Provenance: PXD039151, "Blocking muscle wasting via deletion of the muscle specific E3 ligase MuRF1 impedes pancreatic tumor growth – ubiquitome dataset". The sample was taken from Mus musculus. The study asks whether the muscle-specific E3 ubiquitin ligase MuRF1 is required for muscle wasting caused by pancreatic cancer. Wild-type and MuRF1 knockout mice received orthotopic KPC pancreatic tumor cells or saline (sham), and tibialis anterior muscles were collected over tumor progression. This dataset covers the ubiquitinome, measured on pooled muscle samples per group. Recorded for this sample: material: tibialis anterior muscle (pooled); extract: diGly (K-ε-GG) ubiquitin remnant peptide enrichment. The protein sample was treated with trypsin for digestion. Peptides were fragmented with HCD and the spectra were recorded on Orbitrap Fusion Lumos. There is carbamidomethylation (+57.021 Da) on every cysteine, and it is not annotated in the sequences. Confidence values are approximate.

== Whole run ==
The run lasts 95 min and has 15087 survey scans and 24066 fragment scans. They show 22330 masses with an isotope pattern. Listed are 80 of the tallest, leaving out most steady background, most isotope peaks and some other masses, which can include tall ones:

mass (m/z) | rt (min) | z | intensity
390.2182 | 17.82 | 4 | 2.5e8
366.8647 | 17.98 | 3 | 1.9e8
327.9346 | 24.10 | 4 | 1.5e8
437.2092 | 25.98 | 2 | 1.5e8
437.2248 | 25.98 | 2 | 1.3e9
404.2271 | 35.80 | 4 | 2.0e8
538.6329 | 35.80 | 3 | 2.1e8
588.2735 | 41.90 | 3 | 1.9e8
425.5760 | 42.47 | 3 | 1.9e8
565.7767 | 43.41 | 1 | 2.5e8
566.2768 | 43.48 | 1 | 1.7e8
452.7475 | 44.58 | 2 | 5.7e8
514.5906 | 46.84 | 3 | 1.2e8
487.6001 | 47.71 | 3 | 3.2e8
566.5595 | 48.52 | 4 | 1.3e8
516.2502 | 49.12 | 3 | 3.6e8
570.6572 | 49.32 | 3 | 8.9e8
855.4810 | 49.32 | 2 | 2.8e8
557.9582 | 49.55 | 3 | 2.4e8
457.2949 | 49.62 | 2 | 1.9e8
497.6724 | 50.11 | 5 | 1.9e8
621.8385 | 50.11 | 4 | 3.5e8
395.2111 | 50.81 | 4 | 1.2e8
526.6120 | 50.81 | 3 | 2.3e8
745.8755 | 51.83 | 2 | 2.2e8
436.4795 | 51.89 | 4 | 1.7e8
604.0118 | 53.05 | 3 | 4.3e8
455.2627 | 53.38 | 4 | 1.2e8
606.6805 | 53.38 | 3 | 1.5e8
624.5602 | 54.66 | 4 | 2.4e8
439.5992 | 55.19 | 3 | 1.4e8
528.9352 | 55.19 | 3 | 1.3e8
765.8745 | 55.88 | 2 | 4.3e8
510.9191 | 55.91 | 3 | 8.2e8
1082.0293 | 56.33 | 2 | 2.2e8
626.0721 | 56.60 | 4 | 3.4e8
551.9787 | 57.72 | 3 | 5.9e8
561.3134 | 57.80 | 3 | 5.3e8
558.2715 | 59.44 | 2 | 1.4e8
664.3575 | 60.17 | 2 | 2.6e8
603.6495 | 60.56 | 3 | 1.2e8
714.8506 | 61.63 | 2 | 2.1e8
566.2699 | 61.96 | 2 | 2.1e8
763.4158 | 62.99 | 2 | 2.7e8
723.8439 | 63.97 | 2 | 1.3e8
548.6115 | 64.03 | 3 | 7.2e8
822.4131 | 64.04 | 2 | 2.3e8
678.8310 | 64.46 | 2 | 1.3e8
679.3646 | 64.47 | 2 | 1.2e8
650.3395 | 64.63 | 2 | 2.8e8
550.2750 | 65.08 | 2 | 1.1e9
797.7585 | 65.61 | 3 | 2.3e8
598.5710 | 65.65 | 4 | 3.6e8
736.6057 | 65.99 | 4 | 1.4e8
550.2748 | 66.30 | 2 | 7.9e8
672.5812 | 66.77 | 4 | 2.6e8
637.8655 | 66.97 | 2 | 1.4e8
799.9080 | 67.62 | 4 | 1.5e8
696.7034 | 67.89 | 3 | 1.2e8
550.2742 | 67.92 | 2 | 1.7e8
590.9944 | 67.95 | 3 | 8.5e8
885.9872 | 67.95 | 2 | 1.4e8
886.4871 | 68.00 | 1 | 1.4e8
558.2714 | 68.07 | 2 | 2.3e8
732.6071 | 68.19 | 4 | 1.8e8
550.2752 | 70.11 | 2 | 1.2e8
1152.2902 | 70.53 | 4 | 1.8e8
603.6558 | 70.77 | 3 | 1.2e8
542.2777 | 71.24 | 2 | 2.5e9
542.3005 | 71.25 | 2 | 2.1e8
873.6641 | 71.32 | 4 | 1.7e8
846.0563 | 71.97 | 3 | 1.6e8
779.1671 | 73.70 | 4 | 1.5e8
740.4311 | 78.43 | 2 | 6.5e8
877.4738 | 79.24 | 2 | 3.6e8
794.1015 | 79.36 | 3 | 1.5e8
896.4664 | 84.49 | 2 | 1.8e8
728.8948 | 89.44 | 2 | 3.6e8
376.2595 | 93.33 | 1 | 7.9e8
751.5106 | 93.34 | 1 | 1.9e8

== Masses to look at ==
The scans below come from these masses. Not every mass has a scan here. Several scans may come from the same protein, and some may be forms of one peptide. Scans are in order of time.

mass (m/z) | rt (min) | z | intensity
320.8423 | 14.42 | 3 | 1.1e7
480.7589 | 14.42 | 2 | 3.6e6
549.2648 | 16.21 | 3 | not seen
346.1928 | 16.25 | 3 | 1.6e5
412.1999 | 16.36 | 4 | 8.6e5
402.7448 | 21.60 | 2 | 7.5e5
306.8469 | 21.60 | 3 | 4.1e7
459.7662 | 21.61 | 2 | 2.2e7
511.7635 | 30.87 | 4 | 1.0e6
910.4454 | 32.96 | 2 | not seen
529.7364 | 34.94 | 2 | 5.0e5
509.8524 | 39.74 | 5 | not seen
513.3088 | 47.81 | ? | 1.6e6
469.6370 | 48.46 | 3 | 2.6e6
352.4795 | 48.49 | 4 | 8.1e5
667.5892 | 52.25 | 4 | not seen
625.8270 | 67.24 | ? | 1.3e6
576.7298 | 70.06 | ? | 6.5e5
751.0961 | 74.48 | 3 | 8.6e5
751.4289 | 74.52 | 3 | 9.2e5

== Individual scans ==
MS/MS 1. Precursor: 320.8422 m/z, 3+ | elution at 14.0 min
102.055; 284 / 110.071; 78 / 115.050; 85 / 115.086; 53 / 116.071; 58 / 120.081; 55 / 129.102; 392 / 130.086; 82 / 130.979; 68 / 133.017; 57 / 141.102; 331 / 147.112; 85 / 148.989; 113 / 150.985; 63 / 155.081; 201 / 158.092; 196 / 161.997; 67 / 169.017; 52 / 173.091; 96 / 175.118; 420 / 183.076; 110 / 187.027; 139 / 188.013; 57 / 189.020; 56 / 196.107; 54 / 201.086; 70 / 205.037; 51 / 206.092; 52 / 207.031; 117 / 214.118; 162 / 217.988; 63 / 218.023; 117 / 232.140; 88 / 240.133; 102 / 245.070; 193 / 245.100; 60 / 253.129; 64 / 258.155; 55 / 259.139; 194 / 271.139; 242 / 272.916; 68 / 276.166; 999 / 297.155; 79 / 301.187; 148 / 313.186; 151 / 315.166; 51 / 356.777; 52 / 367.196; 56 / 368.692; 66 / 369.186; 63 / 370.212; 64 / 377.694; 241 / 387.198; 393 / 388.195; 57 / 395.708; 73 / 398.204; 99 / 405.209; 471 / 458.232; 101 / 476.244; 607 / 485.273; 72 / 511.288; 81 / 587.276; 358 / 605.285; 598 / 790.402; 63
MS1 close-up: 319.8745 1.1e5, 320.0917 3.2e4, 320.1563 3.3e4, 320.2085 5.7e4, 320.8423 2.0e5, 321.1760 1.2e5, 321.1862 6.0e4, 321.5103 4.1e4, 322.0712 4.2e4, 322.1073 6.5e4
Candidate: LK(gg)EAETR (99%)
From: Tropomyosin alpha-1 chain (Tpm1, P58771) (or a close relative)
Assignments: imm(E) = 102.055; y1-NH3 = 158.092; int EA-CO = 173.091; y1 = 175.118; int EA-H2O = 183.076; int EA = 201.086; y2-H2O = 258.155; y2-NH3 = 259.139; y2 = 276.166; precursor-NH3³⁺ = 315.166; y3-H2O = 387.198; y3 = 405.209; y4-H2O = 458.232; y4 = 476.244; b3 = 485.273; y5-H2O = 587.276; y5 = 605.285

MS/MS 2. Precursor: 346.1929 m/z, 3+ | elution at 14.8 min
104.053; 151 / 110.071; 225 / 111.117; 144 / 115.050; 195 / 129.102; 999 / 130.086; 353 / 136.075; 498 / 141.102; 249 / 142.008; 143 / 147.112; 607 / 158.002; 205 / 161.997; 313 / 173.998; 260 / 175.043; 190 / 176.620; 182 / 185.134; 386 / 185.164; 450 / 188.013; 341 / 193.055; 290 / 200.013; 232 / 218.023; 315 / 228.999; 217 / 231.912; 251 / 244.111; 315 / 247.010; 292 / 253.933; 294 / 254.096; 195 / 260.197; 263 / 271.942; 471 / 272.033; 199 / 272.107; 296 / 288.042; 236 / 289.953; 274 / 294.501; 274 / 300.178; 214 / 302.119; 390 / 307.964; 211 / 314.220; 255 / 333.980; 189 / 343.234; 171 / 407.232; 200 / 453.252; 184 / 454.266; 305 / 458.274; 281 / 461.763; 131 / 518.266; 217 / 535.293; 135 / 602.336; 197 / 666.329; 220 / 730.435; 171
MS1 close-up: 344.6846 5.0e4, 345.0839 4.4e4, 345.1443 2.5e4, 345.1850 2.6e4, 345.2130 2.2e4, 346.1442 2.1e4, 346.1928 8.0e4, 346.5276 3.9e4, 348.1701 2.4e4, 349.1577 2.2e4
Candidate: K(gg)KMQM(ox)LK (80%) or KK(gg)MQM(ox)LK (20%)
From: Tropomyosin alpha-1 chain (Tpm1, P58771) (or a close relative)
Assignments, assuming the first: imm(M) = 104.053; y1-H2O = 129.102; y1-NH3 = 130.086; y1 = 147.112; y2 = 260.197; y3-CH4SO = 343.234; y3 = 407.232; y4-NH3 = 518.266; y4 = 535.293; y5-CH4SO = 602.336; y5 = 666.329

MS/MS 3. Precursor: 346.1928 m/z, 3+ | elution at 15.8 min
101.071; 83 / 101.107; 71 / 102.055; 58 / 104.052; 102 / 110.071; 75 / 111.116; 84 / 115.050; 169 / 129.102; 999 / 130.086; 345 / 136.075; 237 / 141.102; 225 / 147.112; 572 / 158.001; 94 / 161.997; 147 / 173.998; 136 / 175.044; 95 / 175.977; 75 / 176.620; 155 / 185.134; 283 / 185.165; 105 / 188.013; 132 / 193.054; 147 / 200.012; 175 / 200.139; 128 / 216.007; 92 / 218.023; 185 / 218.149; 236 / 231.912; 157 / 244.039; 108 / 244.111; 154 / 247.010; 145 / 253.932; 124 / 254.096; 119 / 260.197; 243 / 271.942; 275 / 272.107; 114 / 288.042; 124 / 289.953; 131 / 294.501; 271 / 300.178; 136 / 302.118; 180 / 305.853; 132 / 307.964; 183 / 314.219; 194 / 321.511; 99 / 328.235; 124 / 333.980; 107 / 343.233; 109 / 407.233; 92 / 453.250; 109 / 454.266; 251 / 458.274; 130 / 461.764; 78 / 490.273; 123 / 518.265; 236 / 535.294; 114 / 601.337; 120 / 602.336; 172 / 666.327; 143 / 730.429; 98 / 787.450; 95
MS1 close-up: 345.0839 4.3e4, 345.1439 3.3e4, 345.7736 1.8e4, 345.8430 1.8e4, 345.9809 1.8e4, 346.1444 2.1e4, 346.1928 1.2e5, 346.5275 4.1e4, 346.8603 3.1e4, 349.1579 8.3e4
Candidate: K(gg)KMQM(ox)LK (85%) or KK(gg)MQM(ox)LK (15%)
From: Tropomyosin alpha-1 chain (Tpm1, P58771) (or a close relative)
Assignments, assuming the first: imm(Q) = 101.071; imm(K) = 101.107; imm(M) = 104.052; y1-H2O = 129.102; y1-NH3 = 130.086; y1 = 147.112; y2 = 260.197; y3-CH4SO = 343.233; y3 = 407.233; y4-NH3 = 518.265; y4 = 535.294; y5-CH4SO = 602.336; y5 = 666.327; y6-CH4SO = 730.429

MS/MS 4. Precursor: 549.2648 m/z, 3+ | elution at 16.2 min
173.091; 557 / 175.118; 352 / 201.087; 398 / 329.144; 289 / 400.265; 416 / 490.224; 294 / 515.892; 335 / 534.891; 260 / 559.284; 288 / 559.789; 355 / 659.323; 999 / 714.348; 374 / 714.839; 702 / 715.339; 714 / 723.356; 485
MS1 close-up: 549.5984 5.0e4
Candidate: AEQAEADK(gg)KAAEDR (45%) or AEQAEADKK(gg)AAEDR (40%)
From: Tropomyosin alpha-1 chain (Tpm1, P58771)
Assignments, assuming the first: a2 = 173.091; y1 = 175.118; b2 = 201.087; b3 = 329.144; y4 = 490.224; y9²⁺ = 559.284; y9²⁺ 13C = 559.789; y11²⁺ = 659.323; y12-H2O²⁺ = 714.348; y12-NH3²⁺ = 714.839; y12-NH3²⁺ 13C = 715.339; y12²⁺ = 723.356

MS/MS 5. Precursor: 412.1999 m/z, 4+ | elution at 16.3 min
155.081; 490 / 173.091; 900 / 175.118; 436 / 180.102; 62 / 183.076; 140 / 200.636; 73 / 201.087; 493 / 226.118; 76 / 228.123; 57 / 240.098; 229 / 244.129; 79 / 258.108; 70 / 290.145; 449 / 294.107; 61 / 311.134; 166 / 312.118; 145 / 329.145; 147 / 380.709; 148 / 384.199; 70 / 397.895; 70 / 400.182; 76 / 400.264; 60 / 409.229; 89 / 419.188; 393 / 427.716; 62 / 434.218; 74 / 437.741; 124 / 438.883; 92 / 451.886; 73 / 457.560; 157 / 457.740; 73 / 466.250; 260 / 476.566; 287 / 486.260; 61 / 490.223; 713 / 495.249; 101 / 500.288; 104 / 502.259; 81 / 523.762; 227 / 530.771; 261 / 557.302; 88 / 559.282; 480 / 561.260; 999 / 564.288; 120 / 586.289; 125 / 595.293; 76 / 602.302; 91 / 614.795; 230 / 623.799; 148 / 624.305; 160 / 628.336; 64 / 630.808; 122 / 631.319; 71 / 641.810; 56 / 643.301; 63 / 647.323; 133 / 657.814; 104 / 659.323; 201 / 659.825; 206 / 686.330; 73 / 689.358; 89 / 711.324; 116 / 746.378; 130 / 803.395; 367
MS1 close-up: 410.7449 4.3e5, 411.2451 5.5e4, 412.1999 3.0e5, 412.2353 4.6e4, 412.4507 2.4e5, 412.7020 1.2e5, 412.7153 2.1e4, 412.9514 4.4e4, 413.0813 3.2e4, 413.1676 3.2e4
Candidate: AEQAEADK(gg)KAAEDR (60%) or AEQAEADKK(gg)AAEDR (40%)
From: Tropomyosin alpha-1 chain (Tpm1, P58771)
Assignments, assuming the first: a2 = 173.091; y1 = 175.118; b2-H2O = 183.076; b2 = 201.087; int EQ-H2O = 240.098; int EQ = 258.108; y2 = 290.145; b3-H2O = 311.134; b3-NH3 = 312.118; b3 = 329.145; b4 = 400.182; y3 = 419.188; y7-NH3²⁺ = 457.740; y7²⁺ = 466.250; y4 = 490.223; y8²⁺ = 523.762; int ADK(gg)K = 557.302; y9²⁺ = 559.282; y5 = 561.260; y10-H2O²⁺ = 614.795; y10²⁺ = 623.799; y10²⁺ 13C = 624.305; y11²⁺ = 659.323; y11²⁺ 13C = 659.825; y6 = 689.358

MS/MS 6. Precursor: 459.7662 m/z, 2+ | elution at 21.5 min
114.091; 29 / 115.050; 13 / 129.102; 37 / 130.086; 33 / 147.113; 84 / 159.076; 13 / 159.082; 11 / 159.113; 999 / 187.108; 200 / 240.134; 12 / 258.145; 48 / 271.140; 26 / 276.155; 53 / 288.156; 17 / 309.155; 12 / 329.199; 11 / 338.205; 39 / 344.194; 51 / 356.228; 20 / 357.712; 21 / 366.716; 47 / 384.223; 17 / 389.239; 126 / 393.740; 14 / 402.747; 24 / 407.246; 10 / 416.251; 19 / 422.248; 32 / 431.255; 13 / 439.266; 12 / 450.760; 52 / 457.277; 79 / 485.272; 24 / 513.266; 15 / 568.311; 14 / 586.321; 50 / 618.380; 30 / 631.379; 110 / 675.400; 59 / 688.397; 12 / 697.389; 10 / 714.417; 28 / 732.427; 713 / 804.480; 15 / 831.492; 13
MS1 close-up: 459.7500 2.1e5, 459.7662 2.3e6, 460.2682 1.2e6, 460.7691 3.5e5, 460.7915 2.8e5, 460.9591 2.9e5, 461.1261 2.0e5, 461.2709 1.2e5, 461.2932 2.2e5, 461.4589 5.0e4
Candidate: SVTK(gg)LEK (99%)
From: Tropomyosin alpha-1 chain (Tpm1, P58771)
Assignments: y1-H2O = 129.102; y1-NH3 = 130.086; y1 = 147.113; a2 = 159.113; b2 = 187.108; y2-H2O = 258.145; y2 = 276.155; b3 = 288.156; int TK(gg) = 344.194; int K(gg)L = 356.228; y5-H2O²⁺ = 357.712; y5²⁺ = 366.716; y3 = 389.239; y6-H2O²⁺ = 407.246; y6²⁺ = 416.251; int TK(gg)L-H2O = 439.266; precursor-H2O²⁺ = 450.760; int TK(gg)L = 457.277; int K(gg)LE = 485.272; b4-NH3 = 513.266; int TK(gg)LE = 586.321; y4 = 631.379; y5-H2O = 714.417; y5 = 732.427; y6 = 831.492

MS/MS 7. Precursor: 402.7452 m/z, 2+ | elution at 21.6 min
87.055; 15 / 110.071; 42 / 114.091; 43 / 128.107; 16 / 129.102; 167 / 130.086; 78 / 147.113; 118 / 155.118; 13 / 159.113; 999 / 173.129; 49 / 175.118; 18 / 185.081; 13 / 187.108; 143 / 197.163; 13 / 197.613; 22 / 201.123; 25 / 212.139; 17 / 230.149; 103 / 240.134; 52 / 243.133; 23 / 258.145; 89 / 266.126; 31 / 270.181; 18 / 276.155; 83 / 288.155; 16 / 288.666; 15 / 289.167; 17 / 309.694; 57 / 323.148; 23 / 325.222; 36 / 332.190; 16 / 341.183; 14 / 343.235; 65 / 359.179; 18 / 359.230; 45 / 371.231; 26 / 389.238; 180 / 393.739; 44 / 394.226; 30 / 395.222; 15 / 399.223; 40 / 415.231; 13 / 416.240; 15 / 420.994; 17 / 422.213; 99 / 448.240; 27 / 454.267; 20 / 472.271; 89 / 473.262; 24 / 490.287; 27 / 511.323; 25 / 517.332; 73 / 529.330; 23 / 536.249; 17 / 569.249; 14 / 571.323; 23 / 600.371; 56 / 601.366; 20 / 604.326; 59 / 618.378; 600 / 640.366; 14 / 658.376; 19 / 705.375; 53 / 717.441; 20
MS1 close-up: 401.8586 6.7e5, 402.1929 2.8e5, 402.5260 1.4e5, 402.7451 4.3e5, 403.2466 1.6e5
Against scan 6, this peptide measures about 114.04 Da lighter. Recurring here: scan 6's b2, b3, y1, y2 and y3. Shifted by that mass, divided by the ion's charge: scan 6's y4 to 517.332, y5 to 618.378, y5²⁺ to 309.694, y6 to 717.441, y6²⁺ to 359.230.
Candidate: SVTKLEK (99%)
From: Tropomyosin alpha-1 chain (Tpm1, P58771)
Assignments: y1-H2O = 129.102; y1-NH3 = 130.086; y1 = 147.113; a2 = 159.113; int VT-CO = 173.129; b2 = 187.108; int VT = 201.123; int TK-H2O = 212.139; int TK = 230.149; int LE = 243.133; y2-H2O = 258.145; y2 = 276.155; b3 = 288.155; y5²⁺ = 309.694; int TKL-H2O = 325.222; int TKL = 343.235; y6²⁺ = 359.230; y3-H2O = 371.231; y3 = 389.238; precursor-H2O²⁺ = 393.739; precursor-NH3²⁺ = 394.226; b4-NH3 = 399.223; b5-H2O = 511.323; y4 = 517.332; b5 = 529.330; y5-H2O = 600.371; y5 = 618.378; b6-H2O = 640.366; b6 = 658.376; y6 = 717.441

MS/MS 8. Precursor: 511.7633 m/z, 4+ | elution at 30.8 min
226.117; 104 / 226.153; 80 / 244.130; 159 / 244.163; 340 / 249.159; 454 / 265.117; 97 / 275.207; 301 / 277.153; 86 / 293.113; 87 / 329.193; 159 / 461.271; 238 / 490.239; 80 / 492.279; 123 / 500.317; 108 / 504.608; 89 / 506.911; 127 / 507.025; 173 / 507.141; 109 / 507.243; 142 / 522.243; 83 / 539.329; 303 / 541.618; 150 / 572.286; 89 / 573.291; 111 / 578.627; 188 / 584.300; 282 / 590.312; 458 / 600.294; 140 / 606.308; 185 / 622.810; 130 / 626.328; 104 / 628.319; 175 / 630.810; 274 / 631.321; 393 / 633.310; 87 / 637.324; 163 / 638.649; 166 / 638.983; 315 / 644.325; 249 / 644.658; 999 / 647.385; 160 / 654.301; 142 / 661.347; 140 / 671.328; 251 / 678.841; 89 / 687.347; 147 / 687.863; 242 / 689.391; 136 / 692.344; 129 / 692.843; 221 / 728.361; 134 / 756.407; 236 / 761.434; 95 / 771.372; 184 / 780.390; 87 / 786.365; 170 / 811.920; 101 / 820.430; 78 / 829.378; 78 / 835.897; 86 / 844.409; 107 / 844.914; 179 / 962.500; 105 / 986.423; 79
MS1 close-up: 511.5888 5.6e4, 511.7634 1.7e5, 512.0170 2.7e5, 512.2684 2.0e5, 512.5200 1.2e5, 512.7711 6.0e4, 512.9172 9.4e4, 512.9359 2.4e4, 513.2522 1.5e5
Candidate: LDKENAIDRAEQAEADKK (50%) or LDKENALDRAEQAEADKK (50%)
From: Tropomyosin alpha-1 chain (Tpm1, P58771) (or a close relative)
Assignments, assuming the first: y2 = 275.207; y4 = 461.271; y10²⁺ = 573.291; y5 = 590.312; b5 = 600.294; b11²⁺ = 628.319; y11²⁺ = 630.810; b17³⁺ = 633.310; y17³⁺ = 644.325; b6-NH3 = 654.301; y6 = 661.347; b6 = 671.328; y12-NH3²⁺ = 678.841; y12²⁺ = 687.347; b12²⁺ = 692.344; y14-NH3²⁺ = 771.372; y15-NH3²⁺ = 835.897; y15²⁺ = 844.409; y15²⁺ 13C = 844.914

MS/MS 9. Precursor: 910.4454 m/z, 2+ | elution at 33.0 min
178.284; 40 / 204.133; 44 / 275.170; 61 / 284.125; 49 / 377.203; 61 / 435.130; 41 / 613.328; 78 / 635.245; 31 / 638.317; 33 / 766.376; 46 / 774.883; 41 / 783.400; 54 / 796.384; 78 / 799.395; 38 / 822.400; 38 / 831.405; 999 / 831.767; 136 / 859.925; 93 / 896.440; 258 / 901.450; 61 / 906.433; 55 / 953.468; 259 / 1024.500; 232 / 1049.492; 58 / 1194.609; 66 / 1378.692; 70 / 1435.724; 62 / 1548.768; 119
Candidate: TGP(ox)P(ox)GPSGIAGP(ox)P(ox)GPP(ox)GAAGK (70%) or something unlisted (30%)
From: Collagen alpha-2(I) chain (Col1a2, Q01149), if the peptide is right
Assignments: y2 = 204.133; y3 = 275.170; int GP(ox)P(ox) = 284.125; y7 = 613.328; y9-NH3 = 766.376; y18²⁺ = 774.883; y9 = 783.400; b9 = 796.384; y19-H2O²⁺ = 822.400; y19²⁺ = 831.405; y20²⁺ = 859.925; y10 = 896.440; precursor-H2O²⁺ = 901.450; b11-H2O = 906.433; y11 = 953.468; y12 = 1024.500; y14 = 1194.609; y16 = 1378.692; y17 = 1435.724; y18 = 1548.768

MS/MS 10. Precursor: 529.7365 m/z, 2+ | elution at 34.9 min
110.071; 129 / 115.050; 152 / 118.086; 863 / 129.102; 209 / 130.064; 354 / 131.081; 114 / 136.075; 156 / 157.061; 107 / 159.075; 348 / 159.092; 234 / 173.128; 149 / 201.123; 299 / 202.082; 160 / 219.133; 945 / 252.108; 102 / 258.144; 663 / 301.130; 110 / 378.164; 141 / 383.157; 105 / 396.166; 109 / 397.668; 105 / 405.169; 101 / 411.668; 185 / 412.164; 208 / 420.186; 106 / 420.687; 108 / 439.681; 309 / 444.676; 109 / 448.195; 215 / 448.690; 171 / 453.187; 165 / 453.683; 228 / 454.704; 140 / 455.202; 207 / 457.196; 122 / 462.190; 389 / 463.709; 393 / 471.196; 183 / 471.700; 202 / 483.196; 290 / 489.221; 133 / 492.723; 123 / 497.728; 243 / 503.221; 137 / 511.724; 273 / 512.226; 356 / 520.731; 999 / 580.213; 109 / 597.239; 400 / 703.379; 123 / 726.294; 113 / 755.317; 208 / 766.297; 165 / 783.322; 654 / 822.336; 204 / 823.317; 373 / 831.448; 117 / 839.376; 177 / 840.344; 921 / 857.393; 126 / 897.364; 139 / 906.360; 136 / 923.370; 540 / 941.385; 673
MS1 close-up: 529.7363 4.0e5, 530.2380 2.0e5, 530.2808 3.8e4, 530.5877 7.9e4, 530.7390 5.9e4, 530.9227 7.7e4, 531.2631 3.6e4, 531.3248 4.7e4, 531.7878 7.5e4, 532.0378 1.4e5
Candidate: GGSGSHNWGTV (99%)
From: SERPINE1 mRNA-binding protein 1 (Serbp1, Q9CY58)
Assignments: imm(H) = 110.071; b2 = 115.050; y1 = 118.086; int GT-CO = 131.081; int GT = 159.075; imm(W) = 159.092; y2-H2O = 201.123; b3 = 202.082; y2 = 219.133; int HN = 252.108; y3-H2O = 258.144; int NW = 301.130; b8-H2O²⁺ = 383.157; b9-H2O²⁺ = 411.668; b9-NH3²⁺ = 412.164; y8-H2O²⁺ = 420.186; y8-NH3²⁺ = 420.687; a6 = 455.202; b10-H2O²⁺ = 462.190; y9-H2O²⁺ = 463.709; b10²⁺ = 471.196; b10²⁺ 13C = 471.700; b6 = 483.196; precursor-H2O²⁺ = 520.731; b7-NH3 = 580.213; b7 = 597.239; a8 = 755.317; b8-NH3 = 766.297; b8 = 783.322; b9-H2O = 822.336; b9-NH3 = 823.317; y8-H2O = 839.376; b9 = 840.344; y8 = 857.393; b10-H2O = 923.370; b10 = 941.385

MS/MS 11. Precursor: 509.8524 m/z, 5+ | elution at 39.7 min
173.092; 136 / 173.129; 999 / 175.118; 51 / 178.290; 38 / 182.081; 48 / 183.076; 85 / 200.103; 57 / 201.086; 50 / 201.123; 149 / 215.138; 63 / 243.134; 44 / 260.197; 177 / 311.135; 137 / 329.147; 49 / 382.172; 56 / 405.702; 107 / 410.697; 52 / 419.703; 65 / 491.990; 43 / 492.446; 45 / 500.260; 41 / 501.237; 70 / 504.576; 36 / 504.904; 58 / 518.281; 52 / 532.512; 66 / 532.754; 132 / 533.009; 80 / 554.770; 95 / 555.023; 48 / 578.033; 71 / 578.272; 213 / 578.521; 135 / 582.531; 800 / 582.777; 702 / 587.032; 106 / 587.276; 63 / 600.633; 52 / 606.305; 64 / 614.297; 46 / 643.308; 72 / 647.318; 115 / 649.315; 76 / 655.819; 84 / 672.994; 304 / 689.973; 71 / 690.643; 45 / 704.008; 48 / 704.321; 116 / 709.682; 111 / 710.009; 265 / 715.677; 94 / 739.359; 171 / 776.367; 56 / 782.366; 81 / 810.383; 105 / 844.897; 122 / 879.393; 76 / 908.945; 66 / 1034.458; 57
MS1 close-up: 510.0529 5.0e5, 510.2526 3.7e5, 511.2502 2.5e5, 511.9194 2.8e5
Candidate: SLEAQAEKYSQKEDKYEEEIK (99%)
From: Tropomyosin alpha-1 chain (Tpm1, P58771) (or a close relative)
Assignments: int EA-CO = 173.092; a2 = 173.129; int EA-H2O = 183.076; int AQ = 200.103; int EA = 201.086; b2 = 201.123; int LE-CO = 215.138; int LE = 243.134; y2 = 260.197; int EAQ-H2O = 311.135; int EAQ = 329.147; y6²⁺ = 405.702; y20⁵⁺ = 492.446; y4 = 518.281; y9-H2O²⁺ = 582.777; y14³⁺ = 606.305; y5 = 647.318; y15³⁺ = 649.315; y10²⁺ = 655.819; y16³⁺ = 672.994; y17³⁺ = 715.677; y18³⁺ = 739.359; y19³⁺ = 782.366; y6 = 810.383; y13²⁺ = 844.897; y14²⁺ = 908.945

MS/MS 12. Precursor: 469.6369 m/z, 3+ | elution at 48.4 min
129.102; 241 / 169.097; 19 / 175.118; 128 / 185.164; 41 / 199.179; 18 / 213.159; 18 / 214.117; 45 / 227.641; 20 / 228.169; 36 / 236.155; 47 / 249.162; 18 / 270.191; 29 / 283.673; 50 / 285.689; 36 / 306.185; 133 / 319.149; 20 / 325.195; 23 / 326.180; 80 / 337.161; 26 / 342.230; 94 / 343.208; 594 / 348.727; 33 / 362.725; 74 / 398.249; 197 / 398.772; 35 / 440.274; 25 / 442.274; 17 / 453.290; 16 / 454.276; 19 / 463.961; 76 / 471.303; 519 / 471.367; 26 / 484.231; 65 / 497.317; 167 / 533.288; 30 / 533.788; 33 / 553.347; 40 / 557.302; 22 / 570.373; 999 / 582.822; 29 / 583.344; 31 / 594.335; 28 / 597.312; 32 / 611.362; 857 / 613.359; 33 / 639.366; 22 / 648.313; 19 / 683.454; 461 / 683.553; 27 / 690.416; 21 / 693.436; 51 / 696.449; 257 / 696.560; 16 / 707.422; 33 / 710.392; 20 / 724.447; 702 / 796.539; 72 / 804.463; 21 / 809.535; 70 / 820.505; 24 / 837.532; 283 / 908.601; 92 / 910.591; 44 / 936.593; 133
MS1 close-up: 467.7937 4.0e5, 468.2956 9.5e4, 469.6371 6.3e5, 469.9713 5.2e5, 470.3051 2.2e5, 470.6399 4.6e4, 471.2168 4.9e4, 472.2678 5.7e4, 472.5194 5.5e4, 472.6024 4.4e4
Candidate: RLQVNILVKPAR (99%)
From: Platelet glycoprotein 4 (Cd36, Q08857)
Assignments: int PA = 169.097; y1 = 175.118; int LV-CO = 185.164; int LV = 213.159; int VN = 214.117; y4-NH3²⁺ = 227.641; int VK = 228.169; y4²⁺ = 236.155; b4²⁺ = 249.162; b2 = 270.191; y5²⁺ = 285.689; b5²⁺ = 306.185; y3-H2O = 325.195; y3-NH3 = 326.180; y6²⁺ = 342.230; y3 = 343.208; b6²⁺ = 362.725; b3 = 398.249; y7²⁺ = 398.772; y4-H2O = 453.290; y4-NH3 = 454.276; precursor-NH3³⁺ = 463.961; y4 = 471.303; b4 = 497.317; y5-NH3 = 553.347; y5 = 570.373; b5-NH3 = 594.335; b5 = 611.362; y6 = 683.454; a6 = 696.449; b6-NH3 = 707.422; b6 = 724.447; y7 = 796.539; a7 = 809.535; b7-NH3 = 820.505; b7 = 837.532; a8 = 908.601; y8 = 910.591; b8 = 936.593

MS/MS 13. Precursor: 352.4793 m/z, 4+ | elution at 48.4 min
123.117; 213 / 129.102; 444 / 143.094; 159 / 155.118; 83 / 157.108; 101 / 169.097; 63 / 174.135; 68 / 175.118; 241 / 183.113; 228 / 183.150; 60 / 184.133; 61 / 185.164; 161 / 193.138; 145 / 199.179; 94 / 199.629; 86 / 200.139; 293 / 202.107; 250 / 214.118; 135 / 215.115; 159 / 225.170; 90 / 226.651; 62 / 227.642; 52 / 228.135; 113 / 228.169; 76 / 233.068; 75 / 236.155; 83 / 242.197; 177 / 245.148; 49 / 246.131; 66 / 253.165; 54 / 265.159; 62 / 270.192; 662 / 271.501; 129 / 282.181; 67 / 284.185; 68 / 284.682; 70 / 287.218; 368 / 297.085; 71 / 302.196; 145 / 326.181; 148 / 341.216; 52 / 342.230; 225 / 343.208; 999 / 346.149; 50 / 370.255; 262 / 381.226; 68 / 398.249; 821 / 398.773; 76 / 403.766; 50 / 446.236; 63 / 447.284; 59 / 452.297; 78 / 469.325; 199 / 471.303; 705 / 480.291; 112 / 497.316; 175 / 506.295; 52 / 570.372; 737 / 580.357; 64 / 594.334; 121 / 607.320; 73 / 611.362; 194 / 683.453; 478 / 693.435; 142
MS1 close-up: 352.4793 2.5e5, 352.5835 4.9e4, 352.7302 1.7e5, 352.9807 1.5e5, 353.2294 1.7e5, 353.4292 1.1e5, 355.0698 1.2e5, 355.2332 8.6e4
The same neutral mass as scan 12, in a different charge state and at about the same time. Recurring here: that scan's y1, y3, y4, y4²⁺, y5, y6, y6²⁺ and y7²⁺.
Candidate: RLQVNILVKPAR (99%)
From: Platelet glycoprotein 4 (Cd36, Q08857)
Assignments: y1-H2O = 157.108; int PA = 169.097; y1 = 175.118; b3²⁺ = 199.629; int QV-CO = 200.139; int VN = 214.118; y4-NH3²⁺ = 227.642; int QV = 228.135; int VK = 228.169; y4²⁺ = 236.155; a2 = 242.197; b2-NH3 = 253.165; b2 = 270.192; y3-NH3 = 326.181; int LQV = 341.216; y6²⁺ = 342.230; y3 = 343.208; a3 = 370.255; b3-NH3 = 381.226; b3 = 398.249; y7²⁺ = 398.773; y8-NH3²⁺ = 447.284; a4 = 469.325; y4 = 471.303; b4-NH3 = 480.291; b4 = 497.316; y5 = 570.372; b5-NH3 = 594.334; b5 = 611.362; y6 = 683.453

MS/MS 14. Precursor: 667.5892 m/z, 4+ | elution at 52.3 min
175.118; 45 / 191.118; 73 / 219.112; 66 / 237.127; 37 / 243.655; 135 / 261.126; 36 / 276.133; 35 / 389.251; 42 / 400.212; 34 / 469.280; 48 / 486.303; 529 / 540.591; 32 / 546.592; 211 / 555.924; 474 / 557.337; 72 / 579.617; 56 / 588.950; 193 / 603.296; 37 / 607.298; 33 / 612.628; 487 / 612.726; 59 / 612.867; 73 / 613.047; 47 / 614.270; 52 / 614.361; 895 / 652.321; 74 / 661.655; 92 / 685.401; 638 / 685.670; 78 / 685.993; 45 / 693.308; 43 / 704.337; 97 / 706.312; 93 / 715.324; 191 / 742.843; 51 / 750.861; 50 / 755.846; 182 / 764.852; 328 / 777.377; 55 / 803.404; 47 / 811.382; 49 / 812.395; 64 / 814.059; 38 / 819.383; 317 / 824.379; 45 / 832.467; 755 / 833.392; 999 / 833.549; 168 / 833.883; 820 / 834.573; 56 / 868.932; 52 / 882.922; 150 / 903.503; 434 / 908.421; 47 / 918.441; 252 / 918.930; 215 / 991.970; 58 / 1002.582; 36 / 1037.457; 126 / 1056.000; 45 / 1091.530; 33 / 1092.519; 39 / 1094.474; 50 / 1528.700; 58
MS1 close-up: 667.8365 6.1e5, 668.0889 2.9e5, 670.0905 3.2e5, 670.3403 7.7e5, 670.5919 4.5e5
Candidate: CTYRPVMEGPHTVHVAFAGAPITR (99%)
From: Filamin-C (Flnc, Q8VHX6)
Assignments: y1 = 175.118; int AF-CO = 191.118; int AF = 219.112; y4²⁺ = 243.655; int FAG = 276.133; y3 = 389.251; y4-NH3 = 469.280; y4 = 486.303; b14³⁺ = 555.924; y5 = 557.337; b15³⁺ = 588.950; b16³⁺ = 612.628; y6 = 614.361; b17³⁺ = 661.655; y7 = 685.401; b19³⁺ = 704.337; b12-H2O²⁺ = 706.312; b12²⁺ = 715.324; b13-H2O²⁺ = 755.846; b13²⁺ = 764.852; b6 = 777.377; b14-H2O²⁺ = 824.379; y8 = 832.467; b14²⁺ = 833.392; b15²⁺ = 882.922; y9 = 903.503; b7 = 908.421; b16²⁺ = 918.441; b17²⁺ = 991.970; y10 = 1002.582; b8 = 1037.457; b19²⁺ = 1056.000; b20²⁺ = 1091.530; b9 = 1094.474; b13 = 1528.700

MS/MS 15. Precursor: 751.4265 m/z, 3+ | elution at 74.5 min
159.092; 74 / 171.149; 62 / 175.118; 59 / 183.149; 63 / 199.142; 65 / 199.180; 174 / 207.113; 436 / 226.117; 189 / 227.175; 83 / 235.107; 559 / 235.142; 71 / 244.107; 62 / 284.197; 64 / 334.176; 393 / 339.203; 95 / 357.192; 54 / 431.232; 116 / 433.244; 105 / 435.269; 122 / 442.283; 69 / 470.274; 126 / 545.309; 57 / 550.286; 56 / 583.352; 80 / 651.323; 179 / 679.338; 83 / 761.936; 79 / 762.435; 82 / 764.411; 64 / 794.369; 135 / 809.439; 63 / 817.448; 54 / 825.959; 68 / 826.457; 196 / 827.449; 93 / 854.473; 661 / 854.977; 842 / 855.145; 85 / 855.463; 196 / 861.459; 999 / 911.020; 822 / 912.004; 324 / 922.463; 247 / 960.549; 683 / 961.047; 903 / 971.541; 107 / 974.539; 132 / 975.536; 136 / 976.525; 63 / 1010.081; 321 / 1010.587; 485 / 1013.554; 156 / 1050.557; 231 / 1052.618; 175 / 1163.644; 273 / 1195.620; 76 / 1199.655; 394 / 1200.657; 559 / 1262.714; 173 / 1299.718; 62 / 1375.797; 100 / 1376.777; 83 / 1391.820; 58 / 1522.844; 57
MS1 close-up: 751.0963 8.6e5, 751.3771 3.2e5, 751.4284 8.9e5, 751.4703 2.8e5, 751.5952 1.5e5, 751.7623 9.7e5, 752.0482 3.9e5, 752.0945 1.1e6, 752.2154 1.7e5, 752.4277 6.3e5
Candidate: LLGWIQNKVPQLPITNFNR as its M+1 isotope (55%) or LLGWIQNKVPQ(deam)LPITNFNR (20%) or LLGWIQN(deam)KVPQLPITNFNR (10%) or LLGWIQ(deam)NKVPQLPITNFNR (5%)
From: Filamin-C (Flnc, Q8VHX6)
Assignments, assuming the first: imm(W) = 159.092; y1 = 175.118; a2 = 199.180; b2 = 227.175; b3 = 284.197; int PQL = 339.203; int LGW = 357.192; y7²⁺ = 431.232; a4 = 442.283; b4 = 470.274; b5 = 583.352; y5 = 651.323; y13-H2O²⁺ = 761.936; y13-H2O²⁺ 13C = 762.435; y6 = 764.411; y14-H2O²⁺ = 825.959; y14-NH3²⁺ = 826.457; y7 = 861.459; y8 = 974.539; y16-H2O²⁺ = 975.536; b9 = 1052.618; y10 = 1199.655; y10 13C = 1200.657; y13-H2O = 1522.844

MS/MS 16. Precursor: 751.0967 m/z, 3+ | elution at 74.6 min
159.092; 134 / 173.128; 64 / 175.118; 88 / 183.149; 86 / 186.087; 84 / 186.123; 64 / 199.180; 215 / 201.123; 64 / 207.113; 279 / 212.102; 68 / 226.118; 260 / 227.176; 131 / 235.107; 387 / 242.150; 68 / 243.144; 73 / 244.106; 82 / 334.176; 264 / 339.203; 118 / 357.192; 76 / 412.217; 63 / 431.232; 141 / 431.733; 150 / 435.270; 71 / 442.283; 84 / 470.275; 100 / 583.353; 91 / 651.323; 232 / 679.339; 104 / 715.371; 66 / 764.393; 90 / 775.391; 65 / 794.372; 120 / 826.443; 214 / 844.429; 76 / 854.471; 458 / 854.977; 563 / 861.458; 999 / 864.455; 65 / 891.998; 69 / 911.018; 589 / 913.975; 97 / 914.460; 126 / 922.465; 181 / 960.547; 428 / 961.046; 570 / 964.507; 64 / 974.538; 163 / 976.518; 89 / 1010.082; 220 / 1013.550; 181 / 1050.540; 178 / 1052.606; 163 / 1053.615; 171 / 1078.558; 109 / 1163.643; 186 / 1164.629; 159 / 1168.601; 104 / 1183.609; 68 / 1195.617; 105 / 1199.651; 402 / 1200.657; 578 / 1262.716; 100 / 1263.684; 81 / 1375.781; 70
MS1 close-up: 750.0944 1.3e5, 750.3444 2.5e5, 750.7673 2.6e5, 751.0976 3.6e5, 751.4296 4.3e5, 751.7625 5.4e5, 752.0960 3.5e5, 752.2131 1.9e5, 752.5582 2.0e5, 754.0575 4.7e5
Candidate: LLGWIQNKVPQLPITNFNR (99%)
From: Filamin-C (Flnc, Q8VHX6)
Assignments: imm(W) = 159.092; y1 = 175.118; a2 = 199.180; b2 = 227.176; int PQL = 339.203; int LGW = 357.192; y7²⁺ = 431.232; y7²⁺ 13C = 431.733; a4 = 442.283; b4 = 470.275; b5 = 583.353; y5 = 651.323; y6 = 764.393; y14-NH3²⁺ = 826.443; y7-NH3 = 844.429; y7 = 861.458; y8 = 974.538; b9 = 1052.606; b9 13C = 1053.615; y10 = 1199.651; y10 13C = 1200.657

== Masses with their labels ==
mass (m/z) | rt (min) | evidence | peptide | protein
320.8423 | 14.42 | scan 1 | LK(gg)EAETR | Tpm1 (or a close relative)
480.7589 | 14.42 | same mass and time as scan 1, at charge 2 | LK(gg)EAETR | Tpm1 (or a close relative)
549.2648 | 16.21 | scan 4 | AEQAEADK(gg)KAAEDR (site uncertain) | Tpm1
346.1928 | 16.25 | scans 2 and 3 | K(gg)KMQM(ox)LK (site uncertain) | Tpm1 (or a close relative)
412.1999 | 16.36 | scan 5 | AEQAEADK(gg)KAAEDR (site uncertain) | Tpm1
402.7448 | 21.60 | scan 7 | SVTKLEK | Tpm1
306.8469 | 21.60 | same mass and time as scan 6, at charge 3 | SVTK(gg)LEK | Tpm1
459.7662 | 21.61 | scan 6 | SVTK(gg)LEK | Tpm1
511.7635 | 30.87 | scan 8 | LDKENAIDRAEQAEADKK (I or L uncertain) | Tpm1 (or a close relative)
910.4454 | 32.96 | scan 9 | TGP(ox)P(ox)GPSGIAGP(ox)P(ox)GPP(ox)GAAGK (uncertain) | Col1a2, if the peptide is right
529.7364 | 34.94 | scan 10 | GGSGSHNWGTV | Serbp1
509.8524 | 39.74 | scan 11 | SLEAQAEKYSQKEDKYEEEIK | Tpm1 (or a close relative)
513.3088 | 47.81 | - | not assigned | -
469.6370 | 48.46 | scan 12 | RLQVNILVKPAR | Cd36
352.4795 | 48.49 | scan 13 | RLQVNILVKPAR | Cd36
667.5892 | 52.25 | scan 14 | CTYRPVMEGPHTVHVAFAGAPITR | Flnc
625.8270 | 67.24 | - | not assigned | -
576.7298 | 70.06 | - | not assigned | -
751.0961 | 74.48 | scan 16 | LLGWIQNKVPQLPITNFNR | Flnc
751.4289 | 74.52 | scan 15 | LLGWIQNKVPQLPITNFNR as its M+1 isotope (modification uncertain) | Flnc

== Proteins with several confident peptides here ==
- Scans 1, 2, 3, 4, 5, 6, 7, 8 and 11: 6 peptides of Tropomyosin alpha-1 chain (Tpm1, P58771). These scans cover residues 6-35, 206-226, 232-238 and 245-251 of its 284 residues. 4 of the peptides could also come from a close relative.
- Scans 14, 15 and 16: 2 peptides of Filamin-C (Flnc, Q8VHX6). These scans cover residues 166-184 and 439-462 of its 2726 residues.